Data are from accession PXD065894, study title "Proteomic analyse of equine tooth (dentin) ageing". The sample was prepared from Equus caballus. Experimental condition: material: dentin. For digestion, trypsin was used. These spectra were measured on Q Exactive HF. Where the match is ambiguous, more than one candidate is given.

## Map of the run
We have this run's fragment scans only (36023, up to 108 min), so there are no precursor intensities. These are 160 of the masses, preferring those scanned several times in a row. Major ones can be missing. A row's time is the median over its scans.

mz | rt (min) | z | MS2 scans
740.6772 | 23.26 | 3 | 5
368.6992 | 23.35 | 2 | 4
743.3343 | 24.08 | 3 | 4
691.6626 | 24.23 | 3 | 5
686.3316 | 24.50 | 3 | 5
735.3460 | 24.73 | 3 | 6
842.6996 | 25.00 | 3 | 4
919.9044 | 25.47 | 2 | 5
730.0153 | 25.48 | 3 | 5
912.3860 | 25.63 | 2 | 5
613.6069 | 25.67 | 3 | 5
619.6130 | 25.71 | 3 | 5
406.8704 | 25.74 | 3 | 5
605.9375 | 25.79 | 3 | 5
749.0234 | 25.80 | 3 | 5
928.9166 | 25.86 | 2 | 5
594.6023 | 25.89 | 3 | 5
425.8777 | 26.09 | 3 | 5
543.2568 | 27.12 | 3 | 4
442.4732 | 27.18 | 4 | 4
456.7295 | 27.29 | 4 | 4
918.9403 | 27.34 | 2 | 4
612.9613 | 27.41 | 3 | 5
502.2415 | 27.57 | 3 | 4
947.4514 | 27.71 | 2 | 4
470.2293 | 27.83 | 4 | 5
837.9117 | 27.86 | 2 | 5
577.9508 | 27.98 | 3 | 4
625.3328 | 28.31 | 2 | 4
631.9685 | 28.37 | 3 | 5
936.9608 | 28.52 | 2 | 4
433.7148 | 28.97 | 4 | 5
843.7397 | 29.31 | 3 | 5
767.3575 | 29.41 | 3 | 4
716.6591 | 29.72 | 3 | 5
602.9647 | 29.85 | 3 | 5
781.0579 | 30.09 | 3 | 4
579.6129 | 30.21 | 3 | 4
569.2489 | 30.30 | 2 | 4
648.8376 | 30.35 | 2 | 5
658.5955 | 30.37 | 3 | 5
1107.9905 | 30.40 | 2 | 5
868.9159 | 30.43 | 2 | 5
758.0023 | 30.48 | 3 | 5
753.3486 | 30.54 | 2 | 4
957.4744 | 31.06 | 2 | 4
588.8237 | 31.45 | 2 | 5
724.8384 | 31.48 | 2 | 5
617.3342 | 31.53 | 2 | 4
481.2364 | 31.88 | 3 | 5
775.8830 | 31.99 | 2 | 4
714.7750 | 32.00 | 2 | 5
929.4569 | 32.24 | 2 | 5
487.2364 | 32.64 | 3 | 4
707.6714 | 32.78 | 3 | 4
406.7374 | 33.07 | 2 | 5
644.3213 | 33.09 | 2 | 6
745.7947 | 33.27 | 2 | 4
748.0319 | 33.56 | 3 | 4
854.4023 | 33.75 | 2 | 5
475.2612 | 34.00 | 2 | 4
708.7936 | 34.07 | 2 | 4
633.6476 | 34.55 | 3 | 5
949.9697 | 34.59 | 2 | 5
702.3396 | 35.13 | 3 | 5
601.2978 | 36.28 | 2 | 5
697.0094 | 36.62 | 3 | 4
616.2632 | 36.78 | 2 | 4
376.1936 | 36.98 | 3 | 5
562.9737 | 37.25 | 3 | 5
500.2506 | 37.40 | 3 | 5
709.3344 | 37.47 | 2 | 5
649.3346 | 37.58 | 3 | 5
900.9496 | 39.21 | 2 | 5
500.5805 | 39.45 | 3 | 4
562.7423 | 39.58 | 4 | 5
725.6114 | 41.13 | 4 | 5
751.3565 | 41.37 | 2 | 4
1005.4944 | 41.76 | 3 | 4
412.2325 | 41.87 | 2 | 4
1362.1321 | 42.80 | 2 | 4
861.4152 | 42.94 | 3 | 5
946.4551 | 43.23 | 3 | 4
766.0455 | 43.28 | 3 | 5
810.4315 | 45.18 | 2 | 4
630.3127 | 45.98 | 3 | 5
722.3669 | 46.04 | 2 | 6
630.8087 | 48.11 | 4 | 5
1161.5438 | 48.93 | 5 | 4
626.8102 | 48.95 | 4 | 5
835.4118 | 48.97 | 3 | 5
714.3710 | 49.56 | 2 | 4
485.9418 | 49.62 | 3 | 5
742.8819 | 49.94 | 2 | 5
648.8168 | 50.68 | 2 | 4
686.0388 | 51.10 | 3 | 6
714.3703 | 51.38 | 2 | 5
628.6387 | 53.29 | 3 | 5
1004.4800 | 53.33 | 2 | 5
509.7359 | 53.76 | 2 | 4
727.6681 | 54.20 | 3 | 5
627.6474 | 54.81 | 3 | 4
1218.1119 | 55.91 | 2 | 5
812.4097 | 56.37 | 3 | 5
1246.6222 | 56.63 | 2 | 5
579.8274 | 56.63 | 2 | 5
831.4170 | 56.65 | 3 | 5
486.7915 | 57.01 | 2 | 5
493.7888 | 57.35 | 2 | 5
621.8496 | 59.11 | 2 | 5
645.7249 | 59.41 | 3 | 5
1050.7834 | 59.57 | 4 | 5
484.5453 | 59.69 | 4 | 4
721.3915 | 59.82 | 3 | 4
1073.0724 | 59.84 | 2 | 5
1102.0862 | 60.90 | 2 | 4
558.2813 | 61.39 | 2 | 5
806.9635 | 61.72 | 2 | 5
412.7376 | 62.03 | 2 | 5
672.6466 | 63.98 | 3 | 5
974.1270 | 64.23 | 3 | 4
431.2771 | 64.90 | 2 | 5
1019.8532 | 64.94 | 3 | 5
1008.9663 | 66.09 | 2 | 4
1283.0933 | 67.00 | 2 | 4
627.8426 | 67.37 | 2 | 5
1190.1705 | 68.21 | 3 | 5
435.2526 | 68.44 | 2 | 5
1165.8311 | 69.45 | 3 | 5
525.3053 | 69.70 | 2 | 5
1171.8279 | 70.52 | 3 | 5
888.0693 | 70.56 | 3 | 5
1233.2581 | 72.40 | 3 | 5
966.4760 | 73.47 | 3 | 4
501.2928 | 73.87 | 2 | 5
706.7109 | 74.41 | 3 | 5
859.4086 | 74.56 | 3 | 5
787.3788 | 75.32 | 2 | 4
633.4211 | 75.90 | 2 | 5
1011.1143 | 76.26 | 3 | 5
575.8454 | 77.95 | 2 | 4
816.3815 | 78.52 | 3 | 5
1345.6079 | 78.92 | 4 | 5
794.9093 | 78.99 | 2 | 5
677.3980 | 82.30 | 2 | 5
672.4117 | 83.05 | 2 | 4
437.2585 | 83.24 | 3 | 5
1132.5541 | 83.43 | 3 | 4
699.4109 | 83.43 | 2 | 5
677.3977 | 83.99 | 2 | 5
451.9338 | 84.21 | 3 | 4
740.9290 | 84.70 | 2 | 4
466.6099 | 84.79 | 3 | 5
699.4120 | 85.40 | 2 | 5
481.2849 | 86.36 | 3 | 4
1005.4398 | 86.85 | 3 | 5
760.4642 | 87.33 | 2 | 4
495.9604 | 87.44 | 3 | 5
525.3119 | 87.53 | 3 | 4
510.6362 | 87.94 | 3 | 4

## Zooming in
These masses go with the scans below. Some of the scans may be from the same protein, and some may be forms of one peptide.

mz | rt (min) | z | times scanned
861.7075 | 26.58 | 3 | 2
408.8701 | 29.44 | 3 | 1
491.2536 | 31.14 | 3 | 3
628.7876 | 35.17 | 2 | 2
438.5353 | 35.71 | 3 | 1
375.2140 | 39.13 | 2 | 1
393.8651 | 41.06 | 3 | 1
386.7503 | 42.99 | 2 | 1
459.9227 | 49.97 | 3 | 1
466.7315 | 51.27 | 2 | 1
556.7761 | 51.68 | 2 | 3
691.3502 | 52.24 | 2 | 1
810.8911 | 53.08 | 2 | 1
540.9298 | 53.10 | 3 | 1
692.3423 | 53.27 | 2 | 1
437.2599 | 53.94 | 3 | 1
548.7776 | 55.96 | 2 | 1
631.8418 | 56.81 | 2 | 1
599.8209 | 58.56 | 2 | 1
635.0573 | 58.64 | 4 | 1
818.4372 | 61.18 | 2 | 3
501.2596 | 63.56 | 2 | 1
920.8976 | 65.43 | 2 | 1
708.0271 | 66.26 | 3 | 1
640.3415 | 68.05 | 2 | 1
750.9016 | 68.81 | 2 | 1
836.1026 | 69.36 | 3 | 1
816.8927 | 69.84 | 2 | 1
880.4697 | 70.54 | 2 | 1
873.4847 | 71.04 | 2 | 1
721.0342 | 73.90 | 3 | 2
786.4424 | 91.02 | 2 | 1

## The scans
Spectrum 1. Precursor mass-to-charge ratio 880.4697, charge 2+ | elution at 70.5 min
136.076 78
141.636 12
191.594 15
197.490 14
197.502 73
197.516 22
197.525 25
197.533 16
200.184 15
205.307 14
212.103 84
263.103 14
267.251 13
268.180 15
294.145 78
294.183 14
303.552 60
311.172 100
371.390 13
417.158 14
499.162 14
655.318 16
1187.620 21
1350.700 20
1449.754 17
ID: NPVVYGVFTTTSSIFK (0.90)
Source protein: Semaphorin 3D (SEMA3D, A0A9L0R1D2)
Fragment annotation:
311.172,b3
212.103,b2
136.076,imm. Y
294.145,b3-NH3
1187.620,y11
1350.700,y12
1449.754,y13
294.183,y2

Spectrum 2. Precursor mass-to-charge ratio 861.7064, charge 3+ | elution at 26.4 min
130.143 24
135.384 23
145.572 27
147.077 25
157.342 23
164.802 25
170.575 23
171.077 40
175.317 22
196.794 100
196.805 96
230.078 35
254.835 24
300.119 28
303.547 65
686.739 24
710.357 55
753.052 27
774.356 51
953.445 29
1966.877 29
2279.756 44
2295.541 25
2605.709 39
ID: not identified

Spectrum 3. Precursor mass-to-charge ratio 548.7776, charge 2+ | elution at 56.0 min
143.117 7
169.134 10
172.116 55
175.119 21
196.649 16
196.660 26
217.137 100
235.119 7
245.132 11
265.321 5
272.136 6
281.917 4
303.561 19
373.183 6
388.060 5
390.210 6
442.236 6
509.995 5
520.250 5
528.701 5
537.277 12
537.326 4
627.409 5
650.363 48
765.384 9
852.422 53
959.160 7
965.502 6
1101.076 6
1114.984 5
ID: MLSDLFTNR (0.99)
Source protein: Carboxylic ester hydrolase (LOC100050685, A0A9L0SFT5)
Fragment annotation:
217.137,a2
852.422,y7
650.363,y5
175.119,y1
537.277,y4
245.132,b2
765.384,y6
272.136,y2-NH3
390.210,y3
373.183,y3-NH3
965.502,y8
520.250,y4-NH3

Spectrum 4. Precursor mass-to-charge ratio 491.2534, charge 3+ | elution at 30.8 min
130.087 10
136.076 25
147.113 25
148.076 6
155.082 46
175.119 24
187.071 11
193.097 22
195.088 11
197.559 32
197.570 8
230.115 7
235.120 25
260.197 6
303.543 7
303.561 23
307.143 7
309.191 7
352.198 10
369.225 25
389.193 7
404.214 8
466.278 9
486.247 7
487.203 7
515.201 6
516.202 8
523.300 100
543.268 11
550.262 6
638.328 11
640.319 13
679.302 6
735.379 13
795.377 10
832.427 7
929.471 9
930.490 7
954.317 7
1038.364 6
ID: GPPPHGPPPDGPPPR (0.99)
Source protein: Histidine-rich glycoprotein (hrg, A0A915VF08)
Fragment annotation:
523.300,y5
155.082,b2
235.120,int. PH
369.225,y3
175.119,y1
640.319,b7
735.379,y7
638.328,y6
195.088,int. HG
543.268,b6
352.198,y3-NH3
466.278,y4
832.427,y8
486.247,b5
389.193,int. PPHG

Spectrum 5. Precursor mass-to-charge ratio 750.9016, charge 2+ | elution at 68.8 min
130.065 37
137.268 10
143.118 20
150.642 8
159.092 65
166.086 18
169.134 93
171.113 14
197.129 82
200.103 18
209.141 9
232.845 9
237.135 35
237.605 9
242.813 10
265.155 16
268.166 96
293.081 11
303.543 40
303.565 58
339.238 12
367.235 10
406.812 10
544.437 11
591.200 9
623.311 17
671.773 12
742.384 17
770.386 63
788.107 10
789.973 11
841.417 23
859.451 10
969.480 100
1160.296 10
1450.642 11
ID: HVSLEGFAQPVAVF (0.99)
Source protein: Carboxylic ester hydrolase (LOC100050685, A0A9L0SFT5)
Fragment annotation:
969.480,b9
268.166,int. PVA
770.386,b7
237.135,b2
841.417,b8
166.086,y1
742.384,precursor-NH3++
623.311,b6
265.155,y2
367.235,int. PVAV
209.141,a2

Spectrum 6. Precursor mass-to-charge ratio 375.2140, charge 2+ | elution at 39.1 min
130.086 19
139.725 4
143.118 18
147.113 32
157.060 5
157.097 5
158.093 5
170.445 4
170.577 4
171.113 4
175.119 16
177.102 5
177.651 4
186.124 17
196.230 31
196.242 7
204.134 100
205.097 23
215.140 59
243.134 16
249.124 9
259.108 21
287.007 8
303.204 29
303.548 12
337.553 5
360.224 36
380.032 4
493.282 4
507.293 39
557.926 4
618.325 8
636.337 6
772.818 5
ID: LEFGVGK (0.99)
Source protein: Collagen alpha-1(XXIV) chain (COL24A1, A0A9L0RAM8)
Fragment annotation:
204.134,y2
215.140,a2
507.293,y5
360.224,y4
147.113,y1
303.204,y3
205.097,int. FG
130.086,y1-NH3
186.124,y2-H2O
243.134,b2
618.325,y6-H2O
636.337,y6
177.102,int. FG-CO
157.097,int. GV

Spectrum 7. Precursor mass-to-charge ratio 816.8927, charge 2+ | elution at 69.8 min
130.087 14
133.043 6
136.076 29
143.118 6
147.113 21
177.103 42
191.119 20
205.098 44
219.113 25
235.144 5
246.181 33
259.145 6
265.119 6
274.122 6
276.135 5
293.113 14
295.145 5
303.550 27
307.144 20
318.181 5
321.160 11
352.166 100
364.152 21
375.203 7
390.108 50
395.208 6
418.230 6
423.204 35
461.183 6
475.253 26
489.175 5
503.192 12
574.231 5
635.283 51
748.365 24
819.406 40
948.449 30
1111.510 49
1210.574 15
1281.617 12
ID: GFFAVYEAIC[Carbamidomethyl]GGDVK (0.99)
Source protein: Metalloendopeptidase (BMP1, F6YTB8)
Fragment annotation:
352.166,b3
635.283,y6
390.108,int. C[Carbamidomethyl]GGD
1111.510,y10
205.098,b2
177.103,a2
819.406,y8
423.204,b4
246.181,y2
948.449,y9
136.076,imm. Y
475.253,y5
219.113,int. FA
748.365,y7
147.113,y1
364.152,int. YEA
191.119,int. FA-CO
1210.574,y11
293.113,int. YE
130.087,y1-NH3
1281.617,y12
418.230,y4
133.043,imm. C(cam)
395.208,a4
274.122,int. IC[Carbamidomethyl]
265.119,int. YE-CO
295.145,int. FF
318.181,int. FAV

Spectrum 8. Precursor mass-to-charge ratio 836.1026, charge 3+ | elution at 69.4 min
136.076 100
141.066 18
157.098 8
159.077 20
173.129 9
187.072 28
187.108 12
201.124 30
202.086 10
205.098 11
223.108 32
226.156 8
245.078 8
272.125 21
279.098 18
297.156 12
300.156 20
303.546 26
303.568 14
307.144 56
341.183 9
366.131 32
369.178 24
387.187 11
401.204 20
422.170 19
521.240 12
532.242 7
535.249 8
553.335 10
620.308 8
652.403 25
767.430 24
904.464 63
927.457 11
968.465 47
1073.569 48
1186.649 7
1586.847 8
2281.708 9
ID: ADLSYDVGVSALEIPKDIVVN[Deamidated]C[Carbamidomethyl]K (0.90)
Source protein: Histidine-rich glycoprotein (hrg, A0A915VF08)
Fragment annotation:
136.076,imm. Y
307.144,y2
1073.569,y9
366.131,int. SYD
201.124,int. LS
187.072,b2
652.403,int. PKDIVV
369.178,b4-H2O
272.125,int. DVG
159.077,a2
300.156,b3
401.204,int. SALE
422.170,y3
279.098,int. YD
187.108,int. VS
521.240,y4
387.187,b4
553.335,int. PKDIV
341.183,int. PKD
173.129,int. LS-CO
1586.847,y14
620.308,y5
226.156,int. PK
157.098,int. VG
532.242,b5-H2O
1186.649,y10

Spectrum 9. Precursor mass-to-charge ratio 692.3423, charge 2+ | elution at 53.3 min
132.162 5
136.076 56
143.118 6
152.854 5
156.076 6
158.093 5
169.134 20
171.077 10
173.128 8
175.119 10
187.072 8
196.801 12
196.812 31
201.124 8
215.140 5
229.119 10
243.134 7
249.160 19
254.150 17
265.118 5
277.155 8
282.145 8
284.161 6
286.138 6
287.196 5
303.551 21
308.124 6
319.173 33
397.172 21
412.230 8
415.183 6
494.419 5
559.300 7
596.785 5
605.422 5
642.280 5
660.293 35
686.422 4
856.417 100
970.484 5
ID: EGLDLPVPEDSGR (0.99)
Source protein: Beta-catenin-interacting protein 1 (CLSTN1, F7CPZ3)
Fragment annotation:
856.417,y8
660.293,y6
319.173,y3
397.172,b4-H2O
175.119,y1
229.119,int. LD
201.124,int. LD-CO
282.145,b3-H2O
187.072,b2
286.138,int. GLD
415.183,b4
158.093,y1-NH3
642.280,y6-H2O

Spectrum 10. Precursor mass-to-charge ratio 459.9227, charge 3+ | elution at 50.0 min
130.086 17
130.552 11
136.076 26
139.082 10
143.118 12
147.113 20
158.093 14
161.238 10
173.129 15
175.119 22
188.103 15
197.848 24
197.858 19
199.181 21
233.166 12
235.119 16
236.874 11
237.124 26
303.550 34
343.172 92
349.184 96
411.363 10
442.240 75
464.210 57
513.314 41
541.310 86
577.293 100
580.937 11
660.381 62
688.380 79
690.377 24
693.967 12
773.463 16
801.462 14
ID: RADVVFIIDSSR (0.99)
Source protein: Matrilin-2 (MATN2, A0A5F5PRJ3)
Fragment annotation:
577.293,y5
349.184,y3
343.172,b3
541.310,b5
688.380,b6
442.240,b4
660.381,a6
464.210,y4
513.314,a5
690.377,y6
175.119,y1
773.463,a7
158.093,y1-NH3
801.462,b7

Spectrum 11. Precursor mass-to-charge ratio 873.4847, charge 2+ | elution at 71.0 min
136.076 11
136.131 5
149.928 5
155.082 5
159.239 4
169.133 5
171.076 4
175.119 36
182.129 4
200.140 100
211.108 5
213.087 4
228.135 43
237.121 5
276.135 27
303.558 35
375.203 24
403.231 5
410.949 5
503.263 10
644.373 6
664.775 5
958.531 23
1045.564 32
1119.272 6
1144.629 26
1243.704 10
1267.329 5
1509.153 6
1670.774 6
ID: [Carbamidomethyl]-GIFQVVSGGTVLQLDR (0.70)
Source protein: Complement C1q subcomponent subunit A (C1QA, A0A9L0RPF6), if the peptide is right
Fragment annotation:
200.140,a2
228.135,b2
175.119,y1
1045.564,y10
276.135,int. FQ
1144.629,y11
375.203,b3
958.531,y9
503.263,b4
1243.704,y12
644.373,y5
403.231,y3

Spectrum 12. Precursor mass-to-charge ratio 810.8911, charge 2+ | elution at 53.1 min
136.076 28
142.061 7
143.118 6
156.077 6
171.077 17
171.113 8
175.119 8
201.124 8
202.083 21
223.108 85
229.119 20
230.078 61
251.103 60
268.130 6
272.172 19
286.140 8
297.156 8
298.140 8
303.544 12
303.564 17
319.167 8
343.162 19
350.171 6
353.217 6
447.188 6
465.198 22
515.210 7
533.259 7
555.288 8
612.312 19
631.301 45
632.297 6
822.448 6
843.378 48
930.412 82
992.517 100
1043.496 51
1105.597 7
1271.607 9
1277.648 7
ID: SYVDLISPDC[Carbamidomethyl]QAPR (0.99)
Source protein: Transcobalamin-2 (TCN2, A0A9L0TR27)
Fragment annotation:
223.108,a2
930.412,y8
251.103,b2
1043.496,y9
843.378,y7
631.301,y5
136.076,imm. Y
465.198,b4
229.119,int. DL
272.172,y2
1271.607,y11
175.119,y1
201.124,int. IS
297.156,int. QAP
447.188,b4-H2O
350.171,b3

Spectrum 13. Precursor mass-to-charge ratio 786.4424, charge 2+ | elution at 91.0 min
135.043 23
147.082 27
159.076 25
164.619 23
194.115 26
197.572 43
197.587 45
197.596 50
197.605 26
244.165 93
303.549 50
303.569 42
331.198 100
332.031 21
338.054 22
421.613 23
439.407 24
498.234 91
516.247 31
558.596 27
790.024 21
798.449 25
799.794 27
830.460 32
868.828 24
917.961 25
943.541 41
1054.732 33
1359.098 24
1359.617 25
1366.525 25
ID: [Gln->pyro-Glu]-QFVTGIIDSLAISPK (0.90)
Source protein: Matrilin-2 (MATN2, A0A5F5PRJ3)
Fragment annotation:
331.198,y3
244.165,y2
498.234,b5-H2O
943.541,y9
830.460,y8
516.247,b5

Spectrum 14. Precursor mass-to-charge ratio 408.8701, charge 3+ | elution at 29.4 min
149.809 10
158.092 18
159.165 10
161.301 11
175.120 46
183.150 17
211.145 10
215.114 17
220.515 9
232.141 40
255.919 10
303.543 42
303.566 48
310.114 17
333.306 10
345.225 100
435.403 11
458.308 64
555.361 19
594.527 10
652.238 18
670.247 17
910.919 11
ID: DGHSEGSPLIGR (0.99)
Source protein: Metalloendopeptidase (BMP1, F6YTB8)
Fragment annotation:
345.225,y3
458.308,y4
175.120,y1
232.141,y2
555.361,y5
158.092,y1-NH3
652.238,b7-H2O
670.247,b7
215.114,y2-NH3
183.150,int. PL-CO
310.114,b3
211.145,int. PL

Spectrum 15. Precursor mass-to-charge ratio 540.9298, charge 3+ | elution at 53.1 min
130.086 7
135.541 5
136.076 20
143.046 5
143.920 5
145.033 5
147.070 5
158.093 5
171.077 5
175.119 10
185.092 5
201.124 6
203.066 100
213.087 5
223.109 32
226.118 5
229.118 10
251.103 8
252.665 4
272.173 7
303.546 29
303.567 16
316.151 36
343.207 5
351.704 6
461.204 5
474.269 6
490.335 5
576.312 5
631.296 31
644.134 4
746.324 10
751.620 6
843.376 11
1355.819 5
The same neutral mass as scan 12, at another charge and at about the same time. The peaks in common include that scan's b2, y1, y2, y5 and y7.
ID: SYVDLISPDC[Carbamidomethyl]QAPR (0.99)
Source protein: Transcobalamin-2 (TCN2, A0A9L0TR27)
Fragment annotation:
316.151,y5++
223.109,a2
631.296,y5
136.076,imm. Y
843.376,y7
229.118,int. DL
746.324,y6
175.119,y1
251.103,b2
272.173,y2
201.124,int. IS
343.207,y3
158.093,y1-NH3
213.087,int. PD
185.092,int. SP

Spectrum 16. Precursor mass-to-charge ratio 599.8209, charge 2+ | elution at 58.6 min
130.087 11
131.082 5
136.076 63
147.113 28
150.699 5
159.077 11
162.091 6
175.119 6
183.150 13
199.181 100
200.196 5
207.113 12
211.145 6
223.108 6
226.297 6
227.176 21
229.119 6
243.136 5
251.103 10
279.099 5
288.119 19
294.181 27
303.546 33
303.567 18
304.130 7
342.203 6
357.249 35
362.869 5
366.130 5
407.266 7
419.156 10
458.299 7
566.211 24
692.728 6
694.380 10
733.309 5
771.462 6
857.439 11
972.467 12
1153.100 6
ID: LIDYSAEIFK (0.99)
Source protein: Collagen alpha-1(XXIV) chain (COL24A1, A0A9L0RAM8)
Fragment annotation:
199.181,a2
136.076,imm. Y
147.113,y1
294.181,y2
227.176,b2
288.119,int. SAE
972.467,y8
130.087,y1-NH3
159.077,int. SA
857.439,y7
251.103,int. YS
694.380,y6
407.266,y3
229.119,int. ID
342.203,b3
223.108,int. YS-CO
243.136,int. EI
366.130,int. DYS
131.082,int. SA-CO
279.099,int. DY

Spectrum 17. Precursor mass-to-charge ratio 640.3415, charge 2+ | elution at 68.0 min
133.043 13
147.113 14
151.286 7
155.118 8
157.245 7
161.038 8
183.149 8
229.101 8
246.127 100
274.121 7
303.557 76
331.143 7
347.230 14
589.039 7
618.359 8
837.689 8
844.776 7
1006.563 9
ID: C[Carbamidomethyl]LGFNLDLSLK (0.90)
Source protein: Complement component C9 (C9, P48770)
Fragment annotation:
246.127,a2
147.113,y1
347.230,y3
133.043,a1
1006.563,y9
274.121,b2
331.143,b3

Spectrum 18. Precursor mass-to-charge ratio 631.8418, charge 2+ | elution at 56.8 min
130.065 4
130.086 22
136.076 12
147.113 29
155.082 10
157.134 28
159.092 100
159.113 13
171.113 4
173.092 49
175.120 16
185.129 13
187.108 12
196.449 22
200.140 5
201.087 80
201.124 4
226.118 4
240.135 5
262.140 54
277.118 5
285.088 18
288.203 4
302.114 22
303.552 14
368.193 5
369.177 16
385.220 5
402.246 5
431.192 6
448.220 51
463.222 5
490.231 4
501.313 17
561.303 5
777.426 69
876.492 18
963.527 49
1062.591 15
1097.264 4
ID: AEVSVFEVNIR (0.99)
Source protein: alpha-1,2-Mannosidase (MAN1A1, F6RGT4)
Fragment annotation:
201.087,b2
777.426,y6
963.527,y8
173.092,a2
876.492,y7
501.313,y4
175.120,y1
369.177,b4-H2O
1062.591,y9
159.113,int. VS-CO
187.108,int. VS
463.222,int. SVFE
402.246,y3
385.220,y3-NH3
277.118,int. FE
490.231,int. FEVN
288.203,y2

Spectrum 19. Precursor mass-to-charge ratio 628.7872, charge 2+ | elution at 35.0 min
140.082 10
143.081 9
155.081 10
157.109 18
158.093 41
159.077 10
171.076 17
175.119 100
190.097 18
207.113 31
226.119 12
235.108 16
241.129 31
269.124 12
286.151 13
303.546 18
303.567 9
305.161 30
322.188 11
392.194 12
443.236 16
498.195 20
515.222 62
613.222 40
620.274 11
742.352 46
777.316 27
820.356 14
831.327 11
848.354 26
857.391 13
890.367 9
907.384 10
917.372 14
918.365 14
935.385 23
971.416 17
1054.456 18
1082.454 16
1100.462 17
ID: RENDDFASFR (0.99)
Source protein: Histidine-rich glycoprotein (hrg, A0A915VF08)
Fragment annotation:
175.119,y1
515.222,b4
742.352,y6
158.093,y1-NH3
613.222,b5-NH3
207.113,int. SF-CO
305.161,y2-NH3
777.316,b6
848.354,b7
935.385,b8
498.195,b4-NH3
1054.456,a9
157.109,y1-H2O
971.416,y8
1100.462,y9
235.108,int. SF
1082.454,b9
918.365,b8-NH3
917.372,b8-H2O
820.356,a7
286.151,b2
392.194,y3-NH3
269.124,b2-NH3
831.327,b7-NH3
620.274,precursor-NH3++
322.188,y2
159.077,int. AS

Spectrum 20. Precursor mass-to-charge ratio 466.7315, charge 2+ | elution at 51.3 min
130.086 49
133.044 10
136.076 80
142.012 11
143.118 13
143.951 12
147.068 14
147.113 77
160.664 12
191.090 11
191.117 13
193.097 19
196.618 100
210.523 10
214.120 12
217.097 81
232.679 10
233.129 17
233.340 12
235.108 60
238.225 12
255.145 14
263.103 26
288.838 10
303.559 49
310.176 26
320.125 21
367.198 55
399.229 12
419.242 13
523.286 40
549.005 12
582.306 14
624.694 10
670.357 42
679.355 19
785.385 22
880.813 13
ID: FDFGVGYK (0.99)
Source protein: ADAM metallopeptidase with thrombospondin type 1 motif 3 (ADAMTS3, A0A9L0TD69)
Fragment annotation:
136.076,imm. Y
147.113,y1
235.108,a2
367.198,y3
130.086,y1-NH3
670.357,y6
523.286,y5
310.176,y2
263.103,b2
785.385,y7
320.125,int. DFG
214.120,int. GVG

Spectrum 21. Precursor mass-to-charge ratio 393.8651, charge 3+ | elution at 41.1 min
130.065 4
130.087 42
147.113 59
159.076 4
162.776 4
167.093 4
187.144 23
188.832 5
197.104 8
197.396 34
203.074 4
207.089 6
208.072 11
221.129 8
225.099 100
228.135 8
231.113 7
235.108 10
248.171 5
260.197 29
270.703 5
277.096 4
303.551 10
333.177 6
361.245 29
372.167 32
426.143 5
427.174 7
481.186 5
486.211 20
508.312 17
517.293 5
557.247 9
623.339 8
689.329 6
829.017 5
ID: SHFNADFTLK (0.99)
Source protein: Complement component C9 (C9, P48770)
Fragment annotation:
225.099,b2
147.113,y1
130.087,y1-NH3
372.167,b3
260.197,y2
361.245,y3
486.211,b4
508.312,y4
557.247,b5
623.339,y5
197.104,a2
207.089,b2-H2O

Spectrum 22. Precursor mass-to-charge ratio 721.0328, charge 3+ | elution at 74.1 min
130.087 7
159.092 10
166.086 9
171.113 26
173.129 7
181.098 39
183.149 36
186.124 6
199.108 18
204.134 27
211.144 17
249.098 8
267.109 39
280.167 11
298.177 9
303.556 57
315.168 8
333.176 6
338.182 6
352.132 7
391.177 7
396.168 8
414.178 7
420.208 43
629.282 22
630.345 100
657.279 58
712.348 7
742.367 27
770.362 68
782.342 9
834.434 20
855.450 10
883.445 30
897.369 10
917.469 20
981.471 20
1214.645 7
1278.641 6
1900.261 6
ID: HEFGWILPTVM[Oxidation]GFPLSEGK (0.99)
Source protein: Carboxylic ester hydrolase (LOC100050685, A0A9L0SFT5)
Fragment annotation:
630.345,y6
770.362,b6
657.279,b5
420.208,y4
267.109,b2
181.098,int. PT-H2O
183.149,int. LP-CO
883.445,b7
742.367,a6
204.134,y2
171.113,int. PT-CO
629.282,a5
917.469,y9-CH4SO
981.471,y9
834.434,y8
199.108,int. PT
211.144,int. LP
280.167,int. PTV-H2O
159.092,imm. W
855.450,a7
298.177,int. PTV
315.168,y3-H2O
396.168,b3-H2O
249.098,b2-H2O
1214.645,y12-CH4SO
352.132,int. M[Oxidation]GF
130.087,y1-NH3
391.177,int. FGW
414.178,b3
333.176,y3
186.124,y2-H2O
1278.641,y12

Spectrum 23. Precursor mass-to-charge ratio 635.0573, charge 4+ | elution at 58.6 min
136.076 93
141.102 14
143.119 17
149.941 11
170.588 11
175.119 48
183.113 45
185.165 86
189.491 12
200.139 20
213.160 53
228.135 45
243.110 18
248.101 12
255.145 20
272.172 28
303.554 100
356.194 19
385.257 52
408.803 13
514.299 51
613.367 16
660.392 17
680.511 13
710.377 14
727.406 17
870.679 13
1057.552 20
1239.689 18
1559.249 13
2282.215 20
ID: LNQVC[Carbamidomethyl]DEDWHHYVLNVEIPR as its M+1 isotope (0.90)
Source protein: Beta-catenin-interacting protein 1 (CLSTN1, F7CPZ3)
Fragment annotation:
136.076,imm. Y
185.165,int. VL-CO
213.160,int. VL
385.257,y3
514.299,y4
175.119,y1
228.135,b2
272.172,y2
255.145,y2-NH3
200.139,a2
356.194,b3
243.110,int. NQ
1239.689,y10
727.406,y6
613.367,y5

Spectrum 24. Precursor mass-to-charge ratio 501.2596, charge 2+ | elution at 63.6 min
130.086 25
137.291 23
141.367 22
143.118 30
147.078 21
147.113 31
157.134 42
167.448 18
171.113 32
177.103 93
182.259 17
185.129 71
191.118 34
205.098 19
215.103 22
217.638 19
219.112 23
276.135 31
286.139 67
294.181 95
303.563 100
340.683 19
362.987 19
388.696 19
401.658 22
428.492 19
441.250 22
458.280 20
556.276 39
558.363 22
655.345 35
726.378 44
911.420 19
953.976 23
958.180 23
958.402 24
ID: AGFAVN[Deamidated]FFK (0.99)
Source protein: Metalloendopeptidase (BMP1, F6YTB8)
Fragment annotation:
294.181,y2
286.139,int. AVN[Deamidated]
726.378,y6
556.276,y4
655.345,y5
147.113,y1
276.135,b3
130.086,y1-NH3
441.250,y3

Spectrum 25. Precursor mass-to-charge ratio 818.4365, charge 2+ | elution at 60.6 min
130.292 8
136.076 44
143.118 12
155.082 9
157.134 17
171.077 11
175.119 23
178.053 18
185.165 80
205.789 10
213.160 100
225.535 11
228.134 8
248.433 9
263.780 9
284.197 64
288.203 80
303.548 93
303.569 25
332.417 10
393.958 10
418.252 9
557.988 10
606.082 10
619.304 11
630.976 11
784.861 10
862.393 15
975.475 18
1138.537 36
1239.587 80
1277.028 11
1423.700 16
ID: VLAITYLNESQ[Deamidated]DLR (0.90) or VLAITYLN[Deamidated]ESQDLR (0.05)
Source protein: Histidine-rich glycoprotein (hrg, A0A915VF08)
Fragment annotation, taking the likeliest candidate:
213.160,b2
288.203,y2
1239.587,y10
185.165,a2
284.197,b3
136.076,imm. Y
1138.537,y9
175.119,y1
975.475,y8
1423.700,y12
862.393,y7
619.304,y5
228.134,int. LN

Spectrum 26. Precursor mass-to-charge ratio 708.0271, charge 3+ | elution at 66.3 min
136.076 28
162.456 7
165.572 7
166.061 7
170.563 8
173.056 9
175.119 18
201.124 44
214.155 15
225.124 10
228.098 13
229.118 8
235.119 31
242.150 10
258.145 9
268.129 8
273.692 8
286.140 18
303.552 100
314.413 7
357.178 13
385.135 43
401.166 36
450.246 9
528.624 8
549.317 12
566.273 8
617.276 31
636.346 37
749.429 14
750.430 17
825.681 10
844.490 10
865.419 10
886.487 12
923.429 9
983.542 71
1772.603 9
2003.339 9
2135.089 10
ID: DGLDIQLPGDDPHISVQFR (0.99)
Source protein: Kazal type serine peptidase inhibitor domain 1 (KAZALD1, A0A9L0RZB1)
Fragment annotation:
983.542,y8
385.135,int. PGDD
636.346,y5
401.166,b4
175.119,y1
286.140,b3
749.429,y6
357.178,int. DIQ
549.317,y4
886.487,y7
258.145,a3
450.246,y3
173.056,b2
268.129,b3-H2O

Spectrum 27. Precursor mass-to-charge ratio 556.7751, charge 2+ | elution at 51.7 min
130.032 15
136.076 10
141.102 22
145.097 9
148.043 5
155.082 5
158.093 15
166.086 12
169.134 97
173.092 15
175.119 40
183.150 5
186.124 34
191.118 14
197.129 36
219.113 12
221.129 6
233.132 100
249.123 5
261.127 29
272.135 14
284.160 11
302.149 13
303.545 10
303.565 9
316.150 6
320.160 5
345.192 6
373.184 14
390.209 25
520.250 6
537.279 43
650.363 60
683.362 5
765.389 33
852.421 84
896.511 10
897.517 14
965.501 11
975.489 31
Compared with scan 3, this peptide measures about 15.99 Da heavier. Recurring here: scan 3's y1, y3, y4, y5, y6, y7 and y8. Moved by the same mass: that scan's b2 to 261.127.
ID: M[Oxidation]LSDLFTNR (0.99)
Source protein: Carboxylic ester hydrolase (LOC100050685, A0A9L0SFT5)
Fragment annotation:
233.132,a2
852.421,y7
650.363,y5
537.279,y4
175.119,y1
197.129,b2-CH4SO
765.389,y6
261.127,b2
390.209,y3
158.093,y1-NH3
373.184,y3-NH3
272.135,y2-NH3
965.501,y8
284.160,b3-CH4SO
316.150,int. LSD
520.250,y4-NH3
221.129,int. FT-CO
249.123,int. FT
320.160,a3

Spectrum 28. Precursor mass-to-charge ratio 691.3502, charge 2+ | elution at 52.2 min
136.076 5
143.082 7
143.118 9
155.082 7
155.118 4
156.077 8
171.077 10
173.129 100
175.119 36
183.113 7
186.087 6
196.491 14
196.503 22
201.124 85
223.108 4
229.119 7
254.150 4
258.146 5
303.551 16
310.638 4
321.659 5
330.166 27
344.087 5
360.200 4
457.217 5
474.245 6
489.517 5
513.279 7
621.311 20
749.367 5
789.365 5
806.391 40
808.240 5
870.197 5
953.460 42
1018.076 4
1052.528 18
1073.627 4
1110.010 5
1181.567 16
ID: SIEVFGQFNGQR (0.99)
Source protein: Complement component C9 (C9, P48770)
Fragment annotation:
173.129,a2
201.124,b2
953.460,y8
806.391,y7
175.119,y1
330.166,b3
621.311,y5
1052.528,y9
1181.567,y10
229.119,int. EV
183.113,b2-H2O
186.087,int. GQ
474.245,y4
789.365,y7-NH3
749.367,y6
457.217,y4-NH3
360.200,y3

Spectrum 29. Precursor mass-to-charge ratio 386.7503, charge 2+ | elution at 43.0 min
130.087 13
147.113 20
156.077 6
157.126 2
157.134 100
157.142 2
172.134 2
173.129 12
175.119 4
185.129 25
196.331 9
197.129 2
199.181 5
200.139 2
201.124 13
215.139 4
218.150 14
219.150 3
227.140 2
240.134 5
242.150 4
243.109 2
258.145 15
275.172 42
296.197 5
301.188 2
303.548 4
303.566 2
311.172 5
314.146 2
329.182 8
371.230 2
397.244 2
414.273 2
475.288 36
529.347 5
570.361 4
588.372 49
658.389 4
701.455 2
ID: ALLSLQK (0.85)
Fragment annotation:
157.134,a2
588.372,y5
275.172,y2
475.288,y4
185.129,b2
147.113,y1
258.145,y2-NH3
201.124,int. LS
130.087,y1-NH3
173.129,int. LS-CO
329.182,int. SLQ
311.172,int. SLQ-H2O
570.361,y5-H2O
242.150,int. LQ
701.455,y6
371.230,y3-NH3

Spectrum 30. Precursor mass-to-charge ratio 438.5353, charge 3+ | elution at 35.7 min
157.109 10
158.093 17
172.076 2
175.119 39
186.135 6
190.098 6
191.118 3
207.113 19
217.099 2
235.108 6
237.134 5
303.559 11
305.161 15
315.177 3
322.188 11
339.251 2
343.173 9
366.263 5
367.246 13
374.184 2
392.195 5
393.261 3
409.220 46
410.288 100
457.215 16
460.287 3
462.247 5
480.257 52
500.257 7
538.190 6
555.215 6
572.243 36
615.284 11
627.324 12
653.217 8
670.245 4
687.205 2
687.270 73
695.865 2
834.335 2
Against scan 19, the neutral mass is about 57.02 Da heavier. The peaks in common include scan 19's y1 and y2. Shifted by that mass: scan 19's b2 to 343.173, b4 to 572.243, b6 to 834.335.
ID: [Carbamidomethyl]-RENDDFASFR (0.70)
Source protein: Histidine-rich glycoprotein (hrg, A0A915VF08), if the peptide is right
Fragment annotation:
687.270,b5
480.257,y4
409.220,y3
175.119,y1
572.243,b4
207.113,int. SF-CO
158.093,y1-NH3
457.215,b3
305.161,y2-NH3
627.324,y5
322.188,y2
157.109,y1-H2O
343.173,b2
235.108,int. SF
555.215,b4-NH3
186.135,a1
462.247,y4-H2O
392.195,y3-NH3
670.245,b5-NH3
315.177,a2
834.335,b6
217.099,int. SF-H2O

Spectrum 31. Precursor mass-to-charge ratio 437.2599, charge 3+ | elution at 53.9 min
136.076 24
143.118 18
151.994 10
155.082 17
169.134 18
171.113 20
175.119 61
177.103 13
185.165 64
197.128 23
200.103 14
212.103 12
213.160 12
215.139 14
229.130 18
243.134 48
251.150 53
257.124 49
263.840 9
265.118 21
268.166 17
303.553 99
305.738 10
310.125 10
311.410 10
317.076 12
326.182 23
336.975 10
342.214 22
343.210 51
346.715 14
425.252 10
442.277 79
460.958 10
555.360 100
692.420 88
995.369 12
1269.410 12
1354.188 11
ID: VLEYLHLVPAR (0.99)
Source protein: Glutaminyl-peptide cyclotransferase (QPCT, F6W773)
Fragment annotation:
555.360,y5
692.420,y6
442.277,y4
185.165,a2
175.119,y1
251.150,int. LH
343.210,y3
243.134,int. LE
136.076,imm. Y
326.182,y3-NH3
197.128,int. VP
169.134,int. VP-CO
229.130,y2-NH3
268.166,int. VPA
215.139,int. LE-CO
346.715,y6++
213.160,b2
425.252,y4-NH3

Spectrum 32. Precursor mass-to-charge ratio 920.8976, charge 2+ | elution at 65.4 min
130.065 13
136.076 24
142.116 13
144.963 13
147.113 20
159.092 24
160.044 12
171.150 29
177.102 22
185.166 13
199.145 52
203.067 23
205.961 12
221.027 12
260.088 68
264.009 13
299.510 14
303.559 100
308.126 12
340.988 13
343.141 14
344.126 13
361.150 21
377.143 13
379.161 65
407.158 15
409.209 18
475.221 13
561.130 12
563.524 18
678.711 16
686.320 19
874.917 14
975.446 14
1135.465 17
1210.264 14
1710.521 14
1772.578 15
ID: SDGFLWC[Carbamidomethyl]STTYNFDK (0.99)
Source protein: 72 kDa type IV collagenase (MMP2, A0A3Q2H348)
Fragment annotation:
260.088,b3
379.161,a4
136.076,imm. Y
159.092,imm. W
203.067,b2
147.113,y1
686.320,y5
409.209,y3
1135.465,y9
407.158,b4
975.446,y8

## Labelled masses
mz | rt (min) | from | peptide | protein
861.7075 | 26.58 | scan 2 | unknown | -
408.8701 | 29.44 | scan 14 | DGHSEGSPLIGR | BMP1
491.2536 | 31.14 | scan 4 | GPPPHGPPPDGPPPR | hrg
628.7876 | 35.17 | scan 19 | RENDDFASFR | hrg
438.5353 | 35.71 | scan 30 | [Carbamidomethyl]-RENDDFASFR (uncertain) | hrg, if the peptide is right
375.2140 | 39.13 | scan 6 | LEFGVGK | COL24A1
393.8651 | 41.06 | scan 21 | SHFNADFTLK | C9
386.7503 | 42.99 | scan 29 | ALLSLQK | -
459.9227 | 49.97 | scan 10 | RADVVFIIDSSR | MATN2
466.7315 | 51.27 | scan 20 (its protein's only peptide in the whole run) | FDFGVGYK | ADAMTS3 (rests on one peptide)
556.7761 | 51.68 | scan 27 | M[Oxidation]LSDLFTNR | Carboxylic ester hydrolase (A0A9L0SFT5)
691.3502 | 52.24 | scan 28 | SIEVFGQFNGQR | C9
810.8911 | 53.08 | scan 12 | SYVDLISPDC[Carbamidomethyl]QAPR | TCN2
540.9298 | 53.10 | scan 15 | SYVDLISPDC[Carbamidomethyl]QAPR | TCN2
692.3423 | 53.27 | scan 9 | EGLDLPVPEDSGR | CLSTN1
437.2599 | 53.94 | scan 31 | VLEYLHLVPAR | QPCT
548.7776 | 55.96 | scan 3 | MLSDLFTNR | Carboxylic ester hydrolase (A0A9L0SFT5)
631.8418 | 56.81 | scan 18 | AEVSVFEVNIR | MAN1A1
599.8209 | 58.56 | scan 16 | LIDYSAEIFK | COL24A1
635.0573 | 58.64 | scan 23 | LNQVC[Carbamidomethyl]DEDWHHYVLNVEIPR as its M+1 isotope | CLSTN1
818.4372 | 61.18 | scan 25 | VLAITYLNESQ[Deamidated]DLR (site uncertain) | hrg
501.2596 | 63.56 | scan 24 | AGFAVN[Deamidated]FFK | BMP1
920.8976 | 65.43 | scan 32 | SDGFLWC[Carbamidomethyl]STTYNFDK | MMP2
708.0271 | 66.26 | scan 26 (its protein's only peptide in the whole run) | DGLDIQLPGDDPHISVQFR | KAZALD1 (rests on one peptide)
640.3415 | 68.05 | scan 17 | C[Carbamidomethyl]LGFNLDLSLK | C9
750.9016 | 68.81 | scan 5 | HVSLEGFAQPVAVF | Carboxylic ester hydrolase (A0A9L0SFT5)
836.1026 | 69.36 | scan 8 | ADLSYDVGVSALEIPKDIVVN[Deamidated]C[Carbamidomethyl]K | hrg
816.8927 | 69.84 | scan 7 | GFFAVYEAIC[Carbamidomethyl]GGDVK | BMP1
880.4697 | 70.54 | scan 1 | NPVVYGVFTTTSSIFK | SEMA3D
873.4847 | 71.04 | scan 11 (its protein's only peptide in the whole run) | [Carbamidomethyl]-GIFQVVSGGTVLQLDR (uncertain) | C1QA, if the peptide is right (rests on one peptide)
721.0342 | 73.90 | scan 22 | HEFGWILPTVM[Oxidation]GFPLSEGK | Carboxylic ester hydrolase (A0A9L0SFT5)
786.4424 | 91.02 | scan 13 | [Gln->pyro-Glu]-QFVTGIIDSLAISPK | MATN2

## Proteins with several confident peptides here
- Scans 3, 5, 22 and 27: 3 peptides of Carboxylic ester hydrolase (LOC100050685, A0A9L0SFT5). These scans cover residues 38-51, 97-105 and 340-358 of its 550 residues.
- Scans 4, 8, 19 and 25: 4 peptides of Histidine-rich glycoprotein (hrg, A0A915VF08). These scans cover residues 110-123, 170-179, 223-245 and 309-323 of its 509 residues. Scan 30 may belong here too.
- Scans 6 and 16: 2 peptides of Collagen alpha-1(XXIV) chain (COL24A1, A0A9L0RAM8). These scans cover residues 1544-1553 and 1629-1635 of its 1748 residues.
- Scans 7, 14 and 24: 3 peptides of Metalloendopeptidase (BMP1, F6YTB8). These scans cover residues 358-372, 429-440 and 470-478 of its 918 residues.
- Scans 9 and 23: 2 peptides of Beta-catenin-interacting protein 1 (CLSTN1, F7CPZ3). These scans cover residues 472-491 and 566-578 of its 984 residues.
- Scans 10 and 13: 2 peptides of Matrilin-2 (MATN2, A0A5F5PRJ3). These scans cover residues 55-66 and 685-699 of its 965 residues.
- Scans 17, 21 and 28: 3 peptides of Complement component C9 (C9, P48770). These scans cover residues 66-77, 233-242 and 380-390 of its 547 residues.